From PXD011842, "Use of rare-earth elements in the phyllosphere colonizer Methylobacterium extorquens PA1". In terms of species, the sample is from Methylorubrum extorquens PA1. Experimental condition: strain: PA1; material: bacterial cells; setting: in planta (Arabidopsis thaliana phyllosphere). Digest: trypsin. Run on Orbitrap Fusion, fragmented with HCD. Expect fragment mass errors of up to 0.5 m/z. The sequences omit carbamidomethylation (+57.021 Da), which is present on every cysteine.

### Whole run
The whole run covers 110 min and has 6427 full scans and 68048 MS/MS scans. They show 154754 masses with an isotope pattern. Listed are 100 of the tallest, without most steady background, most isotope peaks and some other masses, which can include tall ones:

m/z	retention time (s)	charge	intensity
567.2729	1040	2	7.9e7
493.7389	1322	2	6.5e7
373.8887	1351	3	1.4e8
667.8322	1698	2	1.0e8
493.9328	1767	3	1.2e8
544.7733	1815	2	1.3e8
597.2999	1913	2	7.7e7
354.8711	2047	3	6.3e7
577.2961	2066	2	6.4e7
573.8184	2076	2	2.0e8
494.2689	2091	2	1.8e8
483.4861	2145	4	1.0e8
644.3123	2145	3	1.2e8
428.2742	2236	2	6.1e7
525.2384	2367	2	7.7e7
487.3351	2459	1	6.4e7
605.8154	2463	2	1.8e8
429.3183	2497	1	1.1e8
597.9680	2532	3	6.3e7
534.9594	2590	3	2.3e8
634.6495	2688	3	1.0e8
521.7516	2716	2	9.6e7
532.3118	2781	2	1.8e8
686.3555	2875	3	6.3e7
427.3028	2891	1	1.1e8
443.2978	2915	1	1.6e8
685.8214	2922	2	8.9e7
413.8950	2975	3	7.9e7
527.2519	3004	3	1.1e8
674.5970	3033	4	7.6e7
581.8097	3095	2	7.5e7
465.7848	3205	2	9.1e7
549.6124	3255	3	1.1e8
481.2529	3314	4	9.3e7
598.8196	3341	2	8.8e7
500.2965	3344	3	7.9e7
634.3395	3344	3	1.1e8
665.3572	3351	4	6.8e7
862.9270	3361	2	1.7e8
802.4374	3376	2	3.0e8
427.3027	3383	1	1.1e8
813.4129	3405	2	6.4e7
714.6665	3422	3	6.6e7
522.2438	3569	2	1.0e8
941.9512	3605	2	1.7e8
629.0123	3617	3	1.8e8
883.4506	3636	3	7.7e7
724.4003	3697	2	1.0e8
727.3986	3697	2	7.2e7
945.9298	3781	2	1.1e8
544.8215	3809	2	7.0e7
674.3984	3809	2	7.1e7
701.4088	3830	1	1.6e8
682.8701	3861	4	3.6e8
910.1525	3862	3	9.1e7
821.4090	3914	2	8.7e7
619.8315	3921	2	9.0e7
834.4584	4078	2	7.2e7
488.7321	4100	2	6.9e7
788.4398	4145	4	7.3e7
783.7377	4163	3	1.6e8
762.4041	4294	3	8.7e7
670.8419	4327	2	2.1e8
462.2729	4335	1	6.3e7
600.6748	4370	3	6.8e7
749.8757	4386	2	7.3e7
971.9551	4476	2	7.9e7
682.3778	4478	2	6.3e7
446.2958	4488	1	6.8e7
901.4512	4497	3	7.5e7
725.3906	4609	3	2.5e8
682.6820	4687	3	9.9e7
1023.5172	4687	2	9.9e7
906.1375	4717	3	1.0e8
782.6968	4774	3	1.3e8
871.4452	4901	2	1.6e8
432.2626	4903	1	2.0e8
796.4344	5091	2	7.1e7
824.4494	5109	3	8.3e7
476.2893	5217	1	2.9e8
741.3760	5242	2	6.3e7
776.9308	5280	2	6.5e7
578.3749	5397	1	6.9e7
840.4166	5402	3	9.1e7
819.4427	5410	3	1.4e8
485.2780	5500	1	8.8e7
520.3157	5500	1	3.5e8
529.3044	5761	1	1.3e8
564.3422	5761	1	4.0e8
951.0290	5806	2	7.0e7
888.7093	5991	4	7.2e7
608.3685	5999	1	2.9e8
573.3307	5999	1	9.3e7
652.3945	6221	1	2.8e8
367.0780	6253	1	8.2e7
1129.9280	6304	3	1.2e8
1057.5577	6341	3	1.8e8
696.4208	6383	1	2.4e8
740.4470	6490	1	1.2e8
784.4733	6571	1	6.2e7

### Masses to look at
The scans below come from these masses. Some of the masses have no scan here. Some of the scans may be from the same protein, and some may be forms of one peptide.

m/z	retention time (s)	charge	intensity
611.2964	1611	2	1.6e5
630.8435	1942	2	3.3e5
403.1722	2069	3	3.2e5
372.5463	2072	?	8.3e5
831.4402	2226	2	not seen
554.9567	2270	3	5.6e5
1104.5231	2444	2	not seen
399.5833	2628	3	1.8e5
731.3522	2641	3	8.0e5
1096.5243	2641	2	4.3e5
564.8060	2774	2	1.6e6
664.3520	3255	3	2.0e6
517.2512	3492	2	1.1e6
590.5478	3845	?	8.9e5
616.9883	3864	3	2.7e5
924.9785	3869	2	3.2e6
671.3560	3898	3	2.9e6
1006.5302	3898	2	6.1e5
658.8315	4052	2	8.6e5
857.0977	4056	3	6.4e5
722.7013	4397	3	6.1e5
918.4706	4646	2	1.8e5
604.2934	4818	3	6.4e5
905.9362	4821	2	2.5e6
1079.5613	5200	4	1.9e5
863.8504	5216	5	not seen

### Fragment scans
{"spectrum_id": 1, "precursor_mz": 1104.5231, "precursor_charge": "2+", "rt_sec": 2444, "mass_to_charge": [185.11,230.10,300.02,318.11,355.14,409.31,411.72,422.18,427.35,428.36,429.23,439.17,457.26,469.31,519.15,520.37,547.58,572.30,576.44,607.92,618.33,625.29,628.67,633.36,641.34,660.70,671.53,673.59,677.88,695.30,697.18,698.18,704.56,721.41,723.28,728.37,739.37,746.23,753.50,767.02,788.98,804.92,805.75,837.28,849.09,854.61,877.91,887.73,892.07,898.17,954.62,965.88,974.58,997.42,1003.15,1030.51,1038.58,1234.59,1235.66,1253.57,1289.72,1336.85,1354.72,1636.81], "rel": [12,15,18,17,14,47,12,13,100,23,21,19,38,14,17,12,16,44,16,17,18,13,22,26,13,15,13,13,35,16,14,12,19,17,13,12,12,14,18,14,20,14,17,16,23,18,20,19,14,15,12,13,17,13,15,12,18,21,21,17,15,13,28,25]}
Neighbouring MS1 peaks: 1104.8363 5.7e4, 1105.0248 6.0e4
Identified fragments:
230.10 y2
572.30 y6
854.61 y9
974.58 y20++
695.30 b6
1253.57 b12
1354.72 b13
677.88 b13++
1636.81 b16
457.26 y5-H2O
739.37 y8-H2O
1235.66 b12-H2O
ID: M[Oxidation]LPHSLGGQSQTTPANPSASNP [high]
Source protein: Uncharacterized protein (KEC54_13295, A0AAX3WQT9, Methylorubrum extorquens)

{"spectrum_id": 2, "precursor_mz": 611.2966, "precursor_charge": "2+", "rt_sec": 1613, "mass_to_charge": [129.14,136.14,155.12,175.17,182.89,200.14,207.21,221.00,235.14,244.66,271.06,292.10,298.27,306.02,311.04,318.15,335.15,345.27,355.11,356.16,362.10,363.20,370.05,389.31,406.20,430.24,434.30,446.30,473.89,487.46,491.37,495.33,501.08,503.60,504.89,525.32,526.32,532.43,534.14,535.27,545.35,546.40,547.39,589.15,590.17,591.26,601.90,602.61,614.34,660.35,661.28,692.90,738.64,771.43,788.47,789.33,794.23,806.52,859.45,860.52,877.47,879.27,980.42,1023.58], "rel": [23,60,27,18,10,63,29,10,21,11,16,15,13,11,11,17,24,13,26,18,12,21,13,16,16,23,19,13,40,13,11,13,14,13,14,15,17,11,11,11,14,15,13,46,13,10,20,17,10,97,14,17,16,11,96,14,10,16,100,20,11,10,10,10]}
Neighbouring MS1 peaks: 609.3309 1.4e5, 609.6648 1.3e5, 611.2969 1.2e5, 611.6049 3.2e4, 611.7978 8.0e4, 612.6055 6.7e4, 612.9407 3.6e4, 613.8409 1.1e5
Identified fragments:
175.17 y1
345.27 y3
589.15 y5
660.35 y6
788.47 y7
859.45 y8
430.24 y8++
129.14 b2
200.14 b3
363.20 b4
434.30 b5
877.47 b9
771.43 y7-NH3
335.15 a4
406.20 a5
602.61 precursor-H2O++
136.14 immonium Y
590.17 y5 M+1
661.28 y6 M+1
789.33 y7 M+1
860.52 y8 M+1
ID: GAAYAQADEAVR [very high]
Source protein: Oxalyl-CoA decarboxylase (oxc, A0AAX3WLK0, Methylorubrum extorquens)

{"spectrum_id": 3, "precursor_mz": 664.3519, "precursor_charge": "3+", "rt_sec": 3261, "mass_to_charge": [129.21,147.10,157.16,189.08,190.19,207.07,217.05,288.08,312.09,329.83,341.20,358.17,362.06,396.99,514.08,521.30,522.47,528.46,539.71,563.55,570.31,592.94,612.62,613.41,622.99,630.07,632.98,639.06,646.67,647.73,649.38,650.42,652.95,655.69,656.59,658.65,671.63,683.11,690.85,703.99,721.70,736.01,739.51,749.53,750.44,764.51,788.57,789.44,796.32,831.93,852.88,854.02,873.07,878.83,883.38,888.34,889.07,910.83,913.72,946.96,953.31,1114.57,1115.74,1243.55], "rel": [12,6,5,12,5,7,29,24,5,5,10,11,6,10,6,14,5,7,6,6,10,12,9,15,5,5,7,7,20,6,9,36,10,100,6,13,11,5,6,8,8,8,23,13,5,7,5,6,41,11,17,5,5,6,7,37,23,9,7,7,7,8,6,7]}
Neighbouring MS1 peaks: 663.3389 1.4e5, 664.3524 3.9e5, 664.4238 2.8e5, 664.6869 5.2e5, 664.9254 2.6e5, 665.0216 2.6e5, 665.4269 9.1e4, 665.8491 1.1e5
Identified fragments:
521.30 y5
650.42 y6
749.53 y7
796.32 y14++
852.88 y15++
888.34 y16++
217.05 b2
288.08 b3
1114.57 b10
671.63 b12++
736.01 b13++
157.16 y1-H2O
189.08 a2
739.51 y13++ or b7-H2O
658.65 precursor-H2O+++
522.47 y5 M+1
750.44 y7 M+1
1115.74 b10 M+1
ID: SEALLSRVEEKVESASTR [high]
Source protein: Uncharacterized protein (KEC54_13295, A0AAX3WQT9, Methylorubrum extorquens)

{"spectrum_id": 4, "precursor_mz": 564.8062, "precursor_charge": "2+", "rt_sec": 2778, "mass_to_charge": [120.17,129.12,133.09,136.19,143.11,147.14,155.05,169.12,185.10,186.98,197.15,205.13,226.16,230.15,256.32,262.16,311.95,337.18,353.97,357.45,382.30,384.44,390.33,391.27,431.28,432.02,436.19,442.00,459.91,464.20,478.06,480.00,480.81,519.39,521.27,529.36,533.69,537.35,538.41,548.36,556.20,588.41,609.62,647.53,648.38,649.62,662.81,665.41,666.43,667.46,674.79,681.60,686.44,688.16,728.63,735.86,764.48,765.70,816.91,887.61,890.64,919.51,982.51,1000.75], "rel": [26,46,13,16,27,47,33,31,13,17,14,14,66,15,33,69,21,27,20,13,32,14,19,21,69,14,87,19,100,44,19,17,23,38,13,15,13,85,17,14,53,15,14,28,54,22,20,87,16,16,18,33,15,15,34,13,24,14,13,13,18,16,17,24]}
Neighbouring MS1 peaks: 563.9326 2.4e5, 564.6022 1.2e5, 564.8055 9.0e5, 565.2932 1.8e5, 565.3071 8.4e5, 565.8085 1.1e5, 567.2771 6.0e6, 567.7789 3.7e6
Identified fragments:
147.14 y1
262.16 y2
390.33 y3
537.35 y4
665.41 y5
764.48 y6
431.28 y7++
459.91 y8++
464.20 b5
982.51 b9
129.12 y1-H2O
337.18 a4
556.20 precursor-H2O++
120.17 immonium F
538.41 y4 M+1
666.43 y5 M+1
ID: [Gln->pyro-Glu]-QVGPVQFKDK [very high]
Source protein: CreA family protein (TK0001_0454, A0A2N9AI80, Methylorubrum extorquens)

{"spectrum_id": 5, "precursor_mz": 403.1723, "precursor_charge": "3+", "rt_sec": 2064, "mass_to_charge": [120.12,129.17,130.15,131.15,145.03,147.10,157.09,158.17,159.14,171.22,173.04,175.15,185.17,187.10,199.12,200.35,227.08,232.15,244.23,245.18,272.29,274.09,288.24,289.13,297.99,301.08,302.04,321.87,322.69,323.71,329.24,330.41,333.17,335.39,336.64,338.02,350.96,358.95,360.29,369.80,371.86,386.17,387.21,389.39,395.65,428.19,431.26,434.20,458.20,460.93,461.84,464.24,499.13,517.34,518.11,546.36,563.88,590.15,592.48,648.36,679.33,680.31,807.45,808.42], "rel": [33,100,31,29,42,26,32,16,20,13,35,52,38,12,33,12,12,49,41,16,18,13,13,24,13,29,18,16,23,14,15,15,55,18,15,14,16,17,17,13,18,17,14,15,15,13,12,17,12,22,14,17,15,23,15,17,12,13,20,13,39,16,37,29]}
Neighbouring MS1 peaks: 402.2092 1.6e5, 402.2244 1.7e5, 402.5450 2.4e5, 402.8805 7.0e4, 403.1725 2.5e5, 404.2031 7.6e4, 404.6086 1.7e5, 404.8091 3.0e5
Identified fragments:
175.15 y1
592.48 y5
389.39 y7++
187.10 b2
431.26 b4
517.34 b10++
157.09 y1-H2O
289.13 y2-NH3
159.14 a2
274.09 a3
ID: DADEQGTQGMR [very low]
Source protein: Putative sugar phosphate isomerase (SIS) putative regulatory component (TK0001_1104, A0A2N9AK13, Methylorubrum extorquens), if the peptide is right

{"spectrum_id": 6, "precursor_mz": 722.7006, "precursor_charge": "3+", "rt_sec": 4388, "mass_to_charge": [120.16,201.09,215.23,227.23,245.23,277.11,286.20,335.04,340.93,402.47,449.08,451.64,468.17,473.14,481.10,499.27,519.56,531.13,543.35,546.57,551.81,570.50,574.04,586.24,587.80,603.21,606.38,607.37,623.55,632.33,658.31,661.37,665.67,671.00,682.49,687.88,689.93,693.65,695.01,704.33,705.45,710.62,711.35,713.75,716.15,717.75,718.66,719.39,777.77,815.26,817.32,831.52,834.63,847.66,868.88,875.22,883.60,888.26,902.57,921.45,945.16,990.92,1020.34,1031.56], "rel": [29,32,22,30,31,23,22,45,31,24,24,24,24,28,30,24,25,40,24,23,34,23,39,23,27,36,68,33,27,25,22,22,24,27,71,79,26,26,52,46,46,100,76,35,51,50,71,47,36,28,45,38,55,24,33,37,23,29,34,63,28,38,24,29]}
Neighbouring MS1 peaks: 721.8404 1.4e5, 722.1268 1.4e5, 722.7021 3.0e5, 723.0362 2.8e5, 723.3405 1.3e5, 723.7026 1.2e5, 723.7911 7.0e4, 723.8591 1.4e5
Identified fragments:
606.38 y5
719.39 y6
834.63 y7
921.45 y8
661.37 b7
831.52 b9
902.57 b10
1031.56 b11
574.04 b12++
623.55 b13++
120.16 immonium F
607.37 y5 M+1
ID: GGIKGTFGLAEDVSDISLACR [very high]
Source protein: CreA family protein (TK0001_0454, A0A2N9AI80, Methylorubrum extorquens)

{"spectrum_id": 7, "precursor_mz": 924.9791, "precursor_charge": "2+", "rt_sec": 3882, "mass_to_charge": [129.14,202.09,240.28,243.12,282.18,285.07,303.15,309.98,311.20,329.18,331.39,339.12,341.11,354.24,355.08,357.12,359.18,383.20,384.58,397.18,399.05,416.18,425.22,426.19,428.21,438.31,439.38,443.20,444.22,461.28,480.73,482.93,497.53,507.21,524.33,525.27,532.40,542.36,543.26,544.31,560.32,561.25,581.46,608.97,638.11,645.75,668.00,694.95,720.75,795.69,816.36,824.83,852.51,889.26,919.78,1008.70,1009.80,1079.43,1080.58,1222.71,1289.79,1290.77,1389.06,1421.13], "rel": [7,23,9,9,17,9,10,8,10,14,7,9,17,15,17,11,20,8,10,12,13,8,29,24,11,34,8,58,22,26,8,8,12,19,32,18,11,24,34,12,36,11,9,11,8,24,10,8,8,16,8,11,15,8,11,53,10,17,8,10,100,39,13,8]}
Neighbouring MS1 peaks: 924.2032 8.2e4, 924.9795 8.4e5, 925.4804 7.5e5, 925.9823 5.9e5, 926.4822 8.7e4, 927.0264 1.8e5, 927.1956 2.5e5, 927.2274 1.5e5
Identified fragments:
341.11 y3
438.31 y4
1008.70 y9
1079.43 y10
1289.79 y12
694.95 y13++
824.83 y16++
202.09 b2
303.15 b3
461.28 b5
560.32 b6
129.14 y1-H2O
285.07 b3-H2O
443.20 b5-H2O
542.36 b6-H2O
543.26 b6-NH3
532.40 a6
439.38 y4 M+1
544.31 b6-NH3 M+1
561.25 b6 M+1
1009.80 y9 M+1
1080.58 y10 M+1
1290.77 y12 M+1
ID: NSTSAVPLAPWGTEPPPK [very high]
Source protein: CreA family protein (TK0001_0454, A0A2N9AI80, Methylorubrum extorquens)

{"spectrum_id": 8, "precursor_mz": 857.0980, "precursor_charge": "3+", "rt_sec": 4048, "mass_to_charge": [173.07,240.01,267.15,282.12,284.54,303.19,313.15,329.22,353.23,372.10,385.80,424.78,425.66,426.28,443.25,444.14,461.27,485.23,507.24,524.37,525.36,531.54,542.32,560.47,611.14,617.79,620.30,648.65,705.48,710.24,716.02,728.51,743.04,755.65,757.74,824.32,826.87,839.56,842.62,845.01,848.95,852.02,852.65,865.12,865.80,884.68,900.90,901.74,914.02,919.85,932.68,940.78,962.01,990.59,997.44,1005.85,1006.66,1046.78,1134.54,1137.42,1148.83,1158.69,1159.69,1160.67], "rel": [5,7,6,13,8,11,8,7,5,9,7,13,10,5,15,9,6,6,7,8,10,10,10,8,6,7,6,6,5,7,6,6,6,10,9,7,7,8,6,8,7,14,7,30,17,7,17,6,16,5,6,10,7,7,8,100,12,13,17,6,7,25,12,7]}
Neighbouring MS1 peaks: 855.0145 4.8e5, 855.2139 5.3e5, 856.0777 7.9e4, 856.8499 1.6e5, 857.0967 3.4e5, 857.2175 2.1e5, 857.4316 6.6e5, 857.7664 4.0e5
Compared with scan 7, the neutral mass is about 720.33 Da heavier. Shared peaks include scan 7's b3, b5 and b6. Moved by the same mass: that scan's y4 to 1158.69 (y10 here).
Identified fragments:
531.54 y9++
1158.69 y10
865.12 y15++
900.90 y16++
1005.85 y18++
1134.54 y21++
303.19 b3
461.27 b5
560.47 b6
852.02 b17++
372.10 b4-H2O
443.25 b5-H2O
542.32 b6-H2O
824.32 b9-NH3
1159.69 y10 M+1
ID: NSTSAVPLAPWGTEPPPKCADFVK [high]
Source protein: CreA family protein (TK0001_0454, A0A2N9AI80, Methylorubrum extorquens)

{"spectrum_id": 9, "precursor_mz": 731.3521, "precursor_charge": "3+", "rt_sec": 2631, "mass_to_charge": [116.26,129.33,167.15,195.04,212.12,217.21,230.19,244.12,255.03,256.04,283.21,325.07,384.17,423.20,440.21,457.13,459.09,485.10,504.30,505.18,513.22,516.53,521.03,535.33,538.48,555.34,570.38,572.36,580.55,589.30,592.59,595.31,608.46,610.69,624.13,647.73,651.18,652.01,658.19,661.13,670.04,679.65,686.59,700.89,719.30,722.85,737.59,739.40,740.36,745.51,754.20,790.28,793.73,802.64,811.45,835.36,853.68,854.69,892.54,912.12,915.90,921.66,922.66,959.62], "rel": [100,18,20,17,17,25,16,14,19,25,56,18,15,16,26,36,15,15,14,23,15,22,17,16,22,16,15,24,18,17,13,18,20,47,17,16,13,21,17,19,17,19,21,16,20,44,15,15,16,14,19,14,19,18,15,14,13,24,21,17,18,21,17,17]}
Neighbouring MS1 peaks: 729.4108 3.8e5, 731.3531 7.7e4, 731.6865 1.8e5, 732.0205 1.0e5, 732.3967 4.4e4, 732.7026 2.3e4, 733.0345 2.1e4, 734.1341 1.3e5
Compared with scan 1, the neutral mass is about 16.00 Da lighter. The peaks in common include that scan's y9. Shifted by that mass, divided by the ion's charge: that scan's b6 to 679.65, b13++ to 670.04.
Identified fragments:
116.26 y1
686.59 y7
854.69 y9
679.65 b6
793.73 b8
921.66 b9
505.18 b10++
670.04 b13++
754.20 b15++
610.69 b12-H2O++
538.48 a5
ID: MLPHSLGGQSQTTPANPSASNP [high]
Source protein: Uncharacterized protein (KEC54_13295, A0AAX3WQT9, Methylorubrum extorquens)

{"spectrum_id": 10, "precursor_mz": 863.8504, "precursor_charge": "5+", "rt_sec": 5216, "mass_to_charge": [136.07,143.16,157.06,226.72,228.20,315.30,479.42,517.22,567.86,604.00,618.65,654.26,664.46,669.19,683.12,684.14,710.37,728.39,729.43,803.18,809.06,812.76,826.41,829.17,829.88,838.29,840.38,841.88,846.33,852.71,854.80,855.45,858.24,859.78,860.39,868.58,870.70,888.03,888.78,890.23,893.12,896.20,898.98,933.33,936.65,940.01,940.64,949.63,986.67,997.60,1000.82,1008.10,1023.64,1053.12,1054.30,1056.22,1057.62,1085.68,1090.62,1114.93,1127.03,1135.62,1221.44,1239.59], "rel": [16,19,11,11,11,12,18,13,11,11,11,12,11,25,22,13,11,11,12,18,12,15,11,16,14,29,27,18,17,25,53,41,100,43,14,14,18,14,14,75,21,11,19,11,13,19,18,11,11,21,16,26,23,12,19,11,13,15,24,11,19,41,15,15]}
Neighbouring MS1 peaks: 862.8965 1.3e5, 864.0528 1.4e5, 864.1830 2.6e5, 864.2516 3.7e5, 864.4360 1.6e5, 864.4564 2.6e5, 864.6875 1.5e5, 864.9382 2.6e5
Identified fragments:
728.39 y7
479.42 y9++
854.80 y15++
890.23 y16++
1023.64 y19++
936.65 y26+++
840.38 b7
1135.62 b20++
710.37 b6-NH3 or y7-H2O
860.39 precursor-H2O^5
136.07 immonium Y
ID: STVWRPLTPNDKLVVYGIDDPAVAGIACWYTQPEKGGIK [high]
Source protein: CreA family protein (TK0001_0454, A0A2N9AI80, Methylorubrum extorquens)

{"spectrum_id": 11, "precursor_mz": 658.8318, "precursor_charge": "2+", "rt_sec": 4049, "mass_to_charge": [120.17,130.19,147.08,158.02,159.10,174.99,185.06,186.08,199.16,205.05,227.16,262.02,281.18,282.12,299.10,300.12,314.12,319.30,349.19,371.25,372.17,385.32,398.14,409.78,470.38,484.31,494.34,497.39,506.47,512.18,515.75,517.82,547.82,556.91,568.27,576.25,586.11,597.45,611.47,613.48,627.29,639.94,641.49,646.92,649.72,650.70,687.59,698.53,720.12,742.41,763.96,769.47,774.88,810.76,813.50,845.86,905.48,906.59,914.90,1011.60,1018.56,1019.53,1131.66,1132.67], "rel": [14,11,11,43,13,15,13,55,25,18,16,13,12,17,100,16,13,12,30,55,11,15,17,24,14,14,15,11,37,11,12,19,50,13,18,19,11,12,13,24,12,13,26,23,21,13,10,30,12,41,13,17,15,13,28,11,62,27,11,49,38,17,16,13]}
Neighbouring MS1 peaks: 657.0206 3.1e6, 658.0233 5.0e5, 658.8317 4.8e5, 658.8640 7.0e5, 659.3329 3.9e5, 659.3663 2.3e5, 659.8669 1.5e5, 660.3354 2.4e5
Identified fragments:
147.08 y1
349.19 y3
512.18 y4
611.47 y5
742.41 y6
905.48 y7
1018.56 y8
1131.66 y9
186.08 b2
299.10 b3
281.18 b3-H2O
282.12 b3-NH3
158.02 a2
649.72 precursor-H2O++
906.59 y7 M+1
1019.53 y8 M+1
1132.67 y9 M+1
ID: NALIYMVYSDK [very high]
Source protein: CreA family protein (TK0001_0454, A0A2N9AI80, Methylorubrum extorquens)

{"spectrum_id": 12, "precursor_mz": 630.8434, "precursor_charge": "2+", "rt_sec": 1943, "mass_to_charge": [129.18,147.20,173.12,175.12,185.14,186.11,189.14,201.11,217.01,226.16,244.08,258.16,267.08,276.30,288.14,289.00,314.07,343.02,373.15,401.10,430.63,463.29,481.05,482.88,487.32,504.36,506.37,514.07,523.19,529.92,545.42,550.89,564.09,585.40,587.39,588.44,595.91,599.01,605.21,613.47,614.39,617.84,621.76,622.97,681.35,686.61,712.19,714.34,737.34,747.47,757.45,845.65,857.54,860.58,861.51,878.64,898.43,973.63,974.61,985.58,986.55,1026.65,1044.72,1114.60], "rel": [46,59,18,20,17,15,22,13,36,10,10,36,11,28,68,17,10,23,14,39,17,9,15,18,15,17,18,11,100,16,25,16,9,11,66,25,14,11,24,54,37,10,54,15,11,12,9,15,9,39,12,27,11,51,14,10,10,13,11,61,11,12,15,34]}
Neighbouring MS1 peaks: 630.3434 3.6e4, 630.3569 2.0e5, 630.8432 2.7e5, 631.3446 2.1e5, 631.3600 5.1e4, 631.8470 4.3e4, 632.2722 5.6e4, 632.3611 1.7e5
Compared with scan 3, this peptide measures about 730.36 Da lighter. The peaks in common include scan 3's b2, b3 and b10. Moved by the same mass, divided by the ion's charge: scan 3's y16++ to 523.19 (y9++ here).
Identified fragments:
147.20 y1
276.30 y2
504.36 y4
747.47 y6
860.58 y7
973.63 y8
1044.72 y9
523.19 y9++
587.39 y10++
217.01 b2
288.14 b3
401.10 b4
757.45 b7
985.58 b9
1114.60 b10
129.18 y1-H2O
258.16 y2-H2O
1026.65 y9-H2O
189.14 a2
487.32 y4-NH3 or y8++
621.76 precursor-H2O++
861.51 y7 M+1
986.55 b9 M+1
ID: SEALLSRVEEK [very high]
Source protein: Uncharacterized protein (KEC54_13295, A0AAX3WQT9, Methylorubrum extorquens)

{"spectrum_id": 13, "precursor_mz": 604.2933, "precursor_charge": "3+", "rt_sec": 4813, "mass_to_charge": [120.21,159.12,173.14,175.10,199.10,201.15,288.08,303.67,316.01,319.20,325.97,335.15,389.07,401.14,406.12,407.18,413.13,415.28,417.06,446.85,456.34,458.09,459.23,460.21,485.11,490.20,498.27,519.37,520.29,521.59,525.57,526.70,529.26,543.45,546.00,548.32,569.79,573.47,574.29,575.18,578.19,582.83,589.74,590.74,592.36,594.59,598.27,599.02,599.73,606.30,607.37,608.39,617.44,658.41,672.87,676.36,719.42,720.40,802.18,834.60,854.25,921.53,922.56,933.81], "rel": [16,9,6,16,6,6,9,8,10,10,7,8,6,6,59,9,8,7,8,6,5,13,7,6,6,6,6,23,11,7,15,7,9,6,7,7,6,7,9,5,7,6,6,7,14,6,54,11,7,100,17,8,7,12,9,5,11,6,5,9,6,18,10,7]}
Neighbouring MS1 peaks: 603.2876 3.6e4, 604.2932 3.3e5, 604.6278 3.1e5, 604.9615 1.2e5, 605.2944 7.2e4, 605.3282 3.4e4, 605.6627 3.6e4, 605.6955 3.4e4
Against scan 6, the neutral mass is about 355.22 Da lighter. The peaks in common include scan 6's y5, y6, y7 and y8. Shifted by that mass: scan 6's b11 to 676.36 (b7 here).
Identified fragments:
175.10 y1
335.15 y2
406.12 y3
519.37 y4
606.30 y5
303.67 y5++
719.42 y6
834.60 y7
921.53 y8
159.12 b2
676.36 b7
288.08 b3-H2O
529.26 b6-H2O
658.41 b7-H2O
598.27 precursor-H2O+++
120.21 immonium F
407.18 y3 M+1
520.29 y4 M+1
607.37 y5 M+1
720.40 y6 M+1
922.56 y8 M+1
ID: GTFGLAEDVSDISLACR [very high]
Source protein: CreA family protein (TK0001_0454, A0A2N9AI80, Methylorubrum extorquens)

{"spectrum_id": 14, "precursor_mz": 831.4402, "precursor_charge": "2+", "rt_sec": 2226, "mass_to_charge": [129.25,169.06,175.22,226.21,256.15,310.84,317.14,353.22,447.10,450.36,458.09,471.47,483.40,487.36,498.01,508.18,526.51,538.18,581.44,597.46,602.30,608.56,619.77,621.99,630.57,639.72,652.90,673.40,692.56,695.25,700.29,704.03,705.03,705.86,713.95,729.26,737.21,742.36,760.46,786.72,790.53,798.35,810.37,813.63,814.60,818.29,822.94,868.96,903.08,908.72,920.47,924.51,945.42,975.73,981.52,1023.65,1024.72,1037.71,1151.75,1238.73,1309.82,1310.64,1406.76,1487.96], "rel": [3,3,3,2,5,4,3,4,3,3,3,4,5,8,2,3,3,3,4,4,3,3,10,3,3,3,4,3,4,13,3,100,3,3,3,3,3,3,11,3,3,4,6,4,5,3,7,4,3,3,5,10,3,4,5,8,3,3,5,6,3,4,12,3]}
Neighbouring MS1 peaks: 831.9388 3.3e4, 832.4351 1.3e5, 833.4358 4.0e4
Identified fragments:
175.22 y1
487.36 y4
602.30 y5
673.40 y6
810.37 y7
924.51 y8
1023.65 y9
1151.75 y11
1238.73 y12
619.77 y12++
1309.82 y13
1406.76 y14
704.03 y14++
760.46 y15++
256.15 b3
353.22 b4
1487.96 b16
483.40 a6
695.25 y14-H2O++ or y14-NH3++
1024.72 y9 M+1
ID: AALPASGAVNHADQLAR [very high]
Source protein: Uncharacterized protein (KEC54_13295, A0AAX3WQT9, Methylorubrum extorquens)

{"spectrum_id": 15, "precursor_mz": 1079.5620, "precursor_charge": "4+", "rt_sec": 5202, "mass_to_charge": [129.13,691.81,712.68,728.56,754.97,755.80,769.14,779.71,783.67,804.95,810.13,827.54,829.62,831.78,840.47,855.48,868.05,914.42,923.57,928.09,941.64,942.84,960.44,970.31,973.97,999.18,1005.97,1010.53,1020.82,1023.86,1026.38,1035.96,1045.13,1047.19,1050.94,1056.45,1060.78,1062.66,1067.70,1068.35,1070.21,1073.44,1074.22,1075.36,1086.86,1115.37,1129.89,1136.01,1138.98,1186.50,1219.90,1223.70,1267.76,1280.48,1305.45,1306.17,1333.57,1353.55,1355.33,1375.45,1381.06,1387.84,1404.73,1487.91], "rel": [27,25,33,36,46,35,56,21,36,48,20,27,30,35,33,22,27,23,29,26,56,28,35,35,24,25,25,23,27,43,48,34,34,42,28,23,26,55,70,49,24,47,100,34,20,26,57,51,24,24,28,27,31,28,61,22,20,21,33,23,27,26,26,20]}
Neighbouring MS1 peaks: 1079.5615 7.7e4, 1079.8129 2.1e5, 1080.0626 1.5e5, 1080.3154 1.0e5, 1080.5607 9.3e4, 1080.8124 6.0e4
The same neutral mass as scan 10, in a different charge state and at about the same time. The peaks in common include that scan's b7, b20++, y7 and y19++.
Identified fragments:
728.56 y7
1023.86 y19++
1138.98 y21++
1223.70 y23++
1305.45 y24++
840.47 b7
941.64 b8
1267.76 b11
754.97 b13++
804.95 b14++
1020.82 b18++
1136.01 b20++
1219.90 b22++
1333.57 b25++
129.13 y1-H2O
923.57 b8-H2O
1010.53 a9
ID: STVWRPLTPNDKLVVYGIDDPAVAGIACWYTQPEKGGIK [high]
Source protein: CreA family protein (TK0001_0454, A0A2N9AI80, Methylorubrum extorquens)

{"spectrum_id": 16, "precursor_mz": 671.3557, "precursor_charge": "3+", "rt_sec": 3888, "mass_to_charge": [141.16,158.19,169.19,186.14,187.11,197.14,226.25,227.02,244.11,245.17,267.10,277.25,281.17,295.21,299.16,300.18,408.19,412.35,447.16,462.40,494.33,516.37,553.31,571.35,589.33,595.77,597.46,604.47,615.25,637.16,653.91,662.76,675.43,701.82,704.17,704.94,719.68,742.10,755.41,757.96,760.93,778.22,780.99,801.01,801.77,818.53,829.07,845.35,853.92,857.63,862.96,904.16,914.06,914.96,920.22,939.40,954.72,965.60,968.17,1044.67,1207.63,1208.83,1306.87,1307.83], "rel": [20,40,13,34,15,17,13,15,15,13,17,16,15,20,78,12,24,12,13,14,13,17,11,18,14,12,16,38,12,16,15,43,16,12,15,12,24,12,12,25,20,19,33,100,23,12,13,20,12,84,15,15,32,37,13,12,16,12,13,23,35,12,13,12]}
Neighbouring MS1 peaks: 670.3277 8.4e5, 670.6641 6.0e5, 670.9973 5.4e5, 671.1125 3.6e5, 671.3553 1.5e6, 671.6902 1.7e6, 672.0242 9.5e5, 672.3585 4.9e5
Against scan 11, the neutral mass is about 695.40 Da heavier. Recurring here: that scan's b2 and b3. Moved by the same mass: that scan's y3 to 1044.67 (y10 here), y4 to 1207.63 (y11 here), y5 to 1306.87 (y12 here).
Identified fragments:
244.11 y2
516.37 y5
615.25 y6
1044.67 y10
1207.63 y11
604.47 y11++
1306.87 y12
653.91 y12++
719.68 y13++
801.01 y14++
857.63 y15++
914.06 y16++
186.14 b2
299.16 b3
412.35 b4
226.25 y2-H2O
597.46 y6-H2O
169.19 b2-NH3
281.17 b3-H2O
158.19 a2
1307.83 y12 M+1
ID: NALIYMVYSDKVVQGSPK [very high]
Source protein: CreA family protein (TK0001_0454, A0A2N9AI80, Methylorubrum extorquens)

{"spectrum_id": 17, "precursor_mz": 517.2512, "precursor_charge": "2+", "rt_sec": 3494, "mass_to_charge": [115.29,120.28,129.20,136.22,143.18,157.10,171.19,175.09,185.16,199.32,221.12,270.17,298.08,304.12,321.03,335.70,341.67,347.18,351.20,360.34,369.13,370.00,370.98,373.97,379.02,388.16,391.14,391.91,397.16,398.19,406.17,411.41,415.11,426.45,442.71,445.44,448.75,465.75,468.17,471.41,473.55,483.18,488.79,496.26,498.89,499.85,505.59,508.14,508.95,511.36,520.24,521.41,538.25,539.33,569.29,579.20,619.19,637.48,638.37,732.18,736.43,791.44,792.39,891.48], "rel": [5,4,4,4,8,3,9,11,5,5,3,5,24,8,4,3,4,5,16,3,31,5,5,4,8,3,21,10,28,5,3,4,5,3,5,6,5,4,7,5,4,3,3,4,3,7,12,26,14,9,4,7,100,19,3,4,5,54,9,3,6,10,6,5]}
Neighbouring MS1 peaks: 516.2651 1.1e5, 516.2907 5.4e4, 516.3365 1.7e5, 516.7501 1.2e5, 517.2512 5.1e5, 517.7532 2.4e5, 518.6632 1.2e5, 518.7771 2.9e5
Identified fragments:
175.09 y1
304.12 y2
391.14 y3
538.25 y4
637.48 y5
736.43 y6
298.08 b3
397.16 b4
496.26 b5
157.10 y1-H2O
520.24 y4-H2O
369.13 y6++ or a4
508.14 precursor-H2O++
398.19 b4 M+1
539.33 y4 M+1
638.37 y5 M+1
ID: [Gln->pyro-Glu]-QGEVVFSER [very high]
Source protein: CreA family protein (TK0001_0454, A0A2N9AI80, Methylorubrum extorquens)

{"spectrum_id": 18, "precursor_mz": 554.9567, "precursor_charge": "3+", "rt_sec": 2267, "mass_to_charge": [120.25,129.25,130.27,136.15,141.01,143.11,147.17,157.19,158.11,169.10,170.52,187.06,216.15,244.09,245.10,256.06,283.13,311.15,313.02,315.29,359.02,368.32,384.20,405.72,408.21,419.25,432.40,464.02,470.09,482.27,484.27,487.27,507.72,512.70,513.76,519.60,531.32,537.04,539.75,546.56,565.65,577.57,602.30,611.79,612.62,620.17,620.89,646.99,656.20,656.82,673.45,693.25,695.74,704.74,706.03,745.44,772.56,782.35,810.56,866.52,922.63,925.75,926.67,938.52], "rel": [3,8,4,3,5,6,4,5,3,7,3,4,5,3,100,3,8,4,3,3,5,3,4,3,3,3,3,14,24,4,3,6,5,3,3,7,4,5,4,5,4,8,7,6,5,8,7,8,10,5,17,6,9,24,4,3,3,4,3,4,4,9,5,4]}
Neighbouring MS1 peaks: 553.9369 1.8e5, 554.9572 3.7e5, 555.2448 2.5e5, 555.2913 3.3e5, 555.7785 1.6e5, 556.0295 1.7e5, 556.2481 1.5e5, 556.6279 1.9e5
Relative to scan 14, this peptide measures about 0.98 Da heavier. Shared peaks include scan 14's y4, y5, y6 and y12++.
Identified fragments:
487.27 y4
602.30 y5
673.45 y6
620.17 y12++
656.20 y13++
704.74 y14++
470.09 y14+++
143.11 b2
695.74 y14-H2O++ or y14-NH3++
ID: AALPASGAVN[Deamidated]HADQLAR [very high]
Source protein: Uncharacterized protein (KEC54_13295, A0AAX3WQT9, Methylorubrum extorquens)

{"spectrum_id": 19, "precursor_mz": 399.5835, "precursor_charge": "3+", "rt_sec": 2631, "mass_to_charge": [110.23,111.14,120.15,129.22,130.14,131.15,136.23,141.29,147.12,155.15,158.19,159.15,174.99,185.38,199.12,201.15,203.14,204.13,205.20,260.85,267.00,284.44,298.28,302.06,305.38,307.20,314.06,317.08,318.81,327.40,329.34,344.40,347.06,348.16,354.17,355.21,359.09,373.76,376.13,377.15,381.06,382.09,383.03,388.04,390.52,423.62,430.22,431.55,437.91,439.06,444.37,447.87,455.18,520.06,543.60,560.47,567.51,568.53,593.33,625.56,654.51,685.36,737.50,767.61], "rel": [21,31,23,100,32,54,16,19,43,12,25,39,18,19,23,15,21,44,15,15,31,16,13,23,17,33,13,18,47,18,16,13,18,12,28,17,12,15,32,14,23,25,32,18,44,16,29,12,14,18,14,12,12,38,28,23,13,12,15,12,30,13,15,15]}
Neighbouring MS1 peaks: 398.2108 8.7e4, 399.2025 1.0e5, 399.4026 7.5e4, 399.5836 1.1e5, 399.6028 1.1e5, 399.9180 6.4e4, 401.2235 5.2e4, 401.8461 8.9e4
Identified fragments:
147.12 y1
204.13 y2
317.08 y3
430.22 y4
543.60 y5
520.06 y9++
159.15 b2
444.37 b4
654.51 b6
767.61 b7
129.22 y1-H2O
318.81 b6-H2O++
131.15 a2
ID: SAERPLIILGK [very high]
Source protein: Oxalyl-CoA decarboxylase (oxc, A0AAX3WLK0, Methylorubrum extorquens)

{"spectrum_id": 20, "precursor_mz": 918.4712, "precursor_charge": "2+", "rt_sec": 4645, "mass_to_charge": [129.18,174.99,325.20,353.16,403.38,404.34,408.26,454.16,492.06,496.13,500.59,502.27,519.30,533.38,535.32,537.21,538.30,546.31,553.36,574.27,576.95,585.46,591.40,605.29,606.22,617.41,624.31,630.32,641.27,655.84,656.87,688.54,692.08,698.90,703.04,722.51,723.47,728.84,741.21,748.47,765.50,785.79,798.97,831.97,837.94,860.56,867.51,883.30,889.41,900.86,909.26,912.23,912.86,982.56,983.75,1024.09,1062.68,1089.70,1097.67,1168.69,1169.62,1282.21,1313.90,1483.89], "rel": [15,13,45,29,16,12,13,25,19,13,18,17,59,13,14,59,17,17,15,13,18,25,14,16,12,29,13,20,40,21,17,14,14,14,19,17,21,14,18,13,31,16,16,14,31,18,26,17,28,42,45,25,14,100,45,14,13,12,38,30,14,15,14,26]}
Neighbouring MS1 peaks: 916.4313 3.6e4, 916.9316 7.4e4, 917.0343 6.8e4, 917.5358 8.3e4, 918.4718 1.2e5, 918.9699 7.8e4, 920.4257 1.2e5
Identified fragments:
174.99 y1
617.41 y5
748.47 y6
982.56 y8
492.06 y8++
1097.67 y9
1168.69 y10
641.27 y11++
692.08 y12++
1483.89 y13
798.97 y14++
353.16 b4
454.16 b5
867.51 y7-H2O
537.21 b6-H2O
722.51 b8-NH3
325.20 a4
909.26 precursor-H2O++
983.75 y8 M+1
1169.62 y10 M+1
ID: [Gln->pyro-Glu]-QGAITTIADPHMTELVR [very high]
Source protein: Glycosyl transferase family 2 (TK0001_4407, A0A2N9AUK9, Methylorubrum extorquens)

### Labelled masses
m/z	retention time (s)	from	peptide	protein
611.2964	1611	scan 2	GAAYAQADEAVR	oxc
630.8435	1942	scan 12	SEALLSRVEEK	Uncharacterized protein (A0AAX3WQT9)
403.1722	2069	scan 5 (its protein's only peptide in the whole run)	DADEQGTQGMR (only a guess)	Putative sugar phosphate isomerase (SIS) putative regulatory component (A0A2N9AK13), if the peptide is right (rests on one peptide)
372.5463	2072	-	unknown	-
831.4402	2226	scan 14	AALPASGAVNHADQLAR	Uncharacterized protein (A0AAX3WQT9)
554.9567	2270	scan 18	AALPASGAVN[Deamidated]HADQLAR	Uncharacterized protein (A0AAX3WQT9)
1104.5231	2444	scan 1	M[Oxidation]LPHSLGGQSQTTPANPSASNP	Uncharacterized protein (A0AAX3WQT9)
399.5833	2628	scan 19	SAERPLIILGK	oxc
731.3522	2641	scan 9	MLPHSLGGQSQTTPANPSASNP	Uncharacterized protein (A0AAX3WQT9)
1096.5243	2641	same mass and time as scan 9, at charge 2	MLPHSLGGQSQTTPANPSASNP	Uncharacterized protein (A0AAX3WQT9)
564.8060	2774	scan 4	[Gln->pyro-Glu]-QVGPVQFKDK	CreA family protein (A0A2N9AI80)
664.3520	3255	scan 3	SEALLSRVEEKVESASTR	Uncharacterized protein (A0AAX3WQT9)
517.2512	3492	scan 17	[Gln->pyro-Glu]-QGEVVFSER	CreA family protein (A0A2N9AI80)
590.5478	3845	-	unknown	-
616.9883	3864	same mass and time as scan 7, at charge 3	NSTSAVPLAPWGTEPPPK	CreA family protein (A0A2N9AI80)
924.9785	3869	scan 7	NSTSAVPLAPWGTEPPPK	CreA family protein (A0A2N9AI80)
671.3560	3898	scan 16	NALIYMVYSDKVVQGSPK	CreA family protein (A0A2N9AI80)
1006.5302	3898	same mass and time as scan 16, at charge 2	NALIYMVYSDKVVQGSPK	CreA family protein (A0A2N9AI80)
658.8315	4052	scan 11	NALIYMVYSDK	CreA family protein (A0A2N9AI80)
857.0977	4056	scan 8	NSTSAVPLAPWGTEPPPKCADFVK	CreA family protein (A0A2N9AI80)
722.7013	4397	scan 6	GGIKGTFGLAEDVSDISLACR	CreA family protein (A0A2N9AI80)
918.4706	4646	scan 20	[Gln->pyro-Glu]-QGAITTIADPHMTELVR	Glycosyl transferase family 2 (A0A2N9AUK9)
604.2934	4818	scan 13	GTFGLAEDVSDISLACR	CreA family protein (A0A2N9AI80)
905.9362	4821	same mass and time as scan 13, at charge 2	GTFGLAEDVSDISLACR	CreA family protein (A0A2N9AI80)
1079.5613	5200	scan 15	STVWRPLTPNDKLVVYGIDDPAVAGIACWYTQPEKGGIK	CreA family protein (A0A2N9AI80)
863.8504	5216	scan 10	STVWRPLTPNDKLVVYGIDDPAVAGIACWYTQPEKGGIK	CreA family protein (A0A2N9AI80)

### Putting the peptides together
- Scans 1, 3, 9, 12, 14 and 18: 4 peptides of Uncharacterized protein (KEC54_13295, A0AAX3WQT9, Methylorubrum extorquens). These scans cover residues 40-56, 71-88 and 147-168 of its 168 residues.
- Scans 2 and 19: 2 peptides of Oxalyl-CoA decarboxylase (oxc, A0AAX3WLK0, Methylorubrum extorquens). These scans cover residues 226-248 of its 583 residues.
- Scans 4, 6, 7, 8, 10, 11, 13, 15, 16 and 17: 9 peptides of CreA family protein (TK0001_0454, A0A2N9AI80, Methylorubrum extorquens). These scans cover residues 48-113, 116-124 and 143-184 of its 184 residues.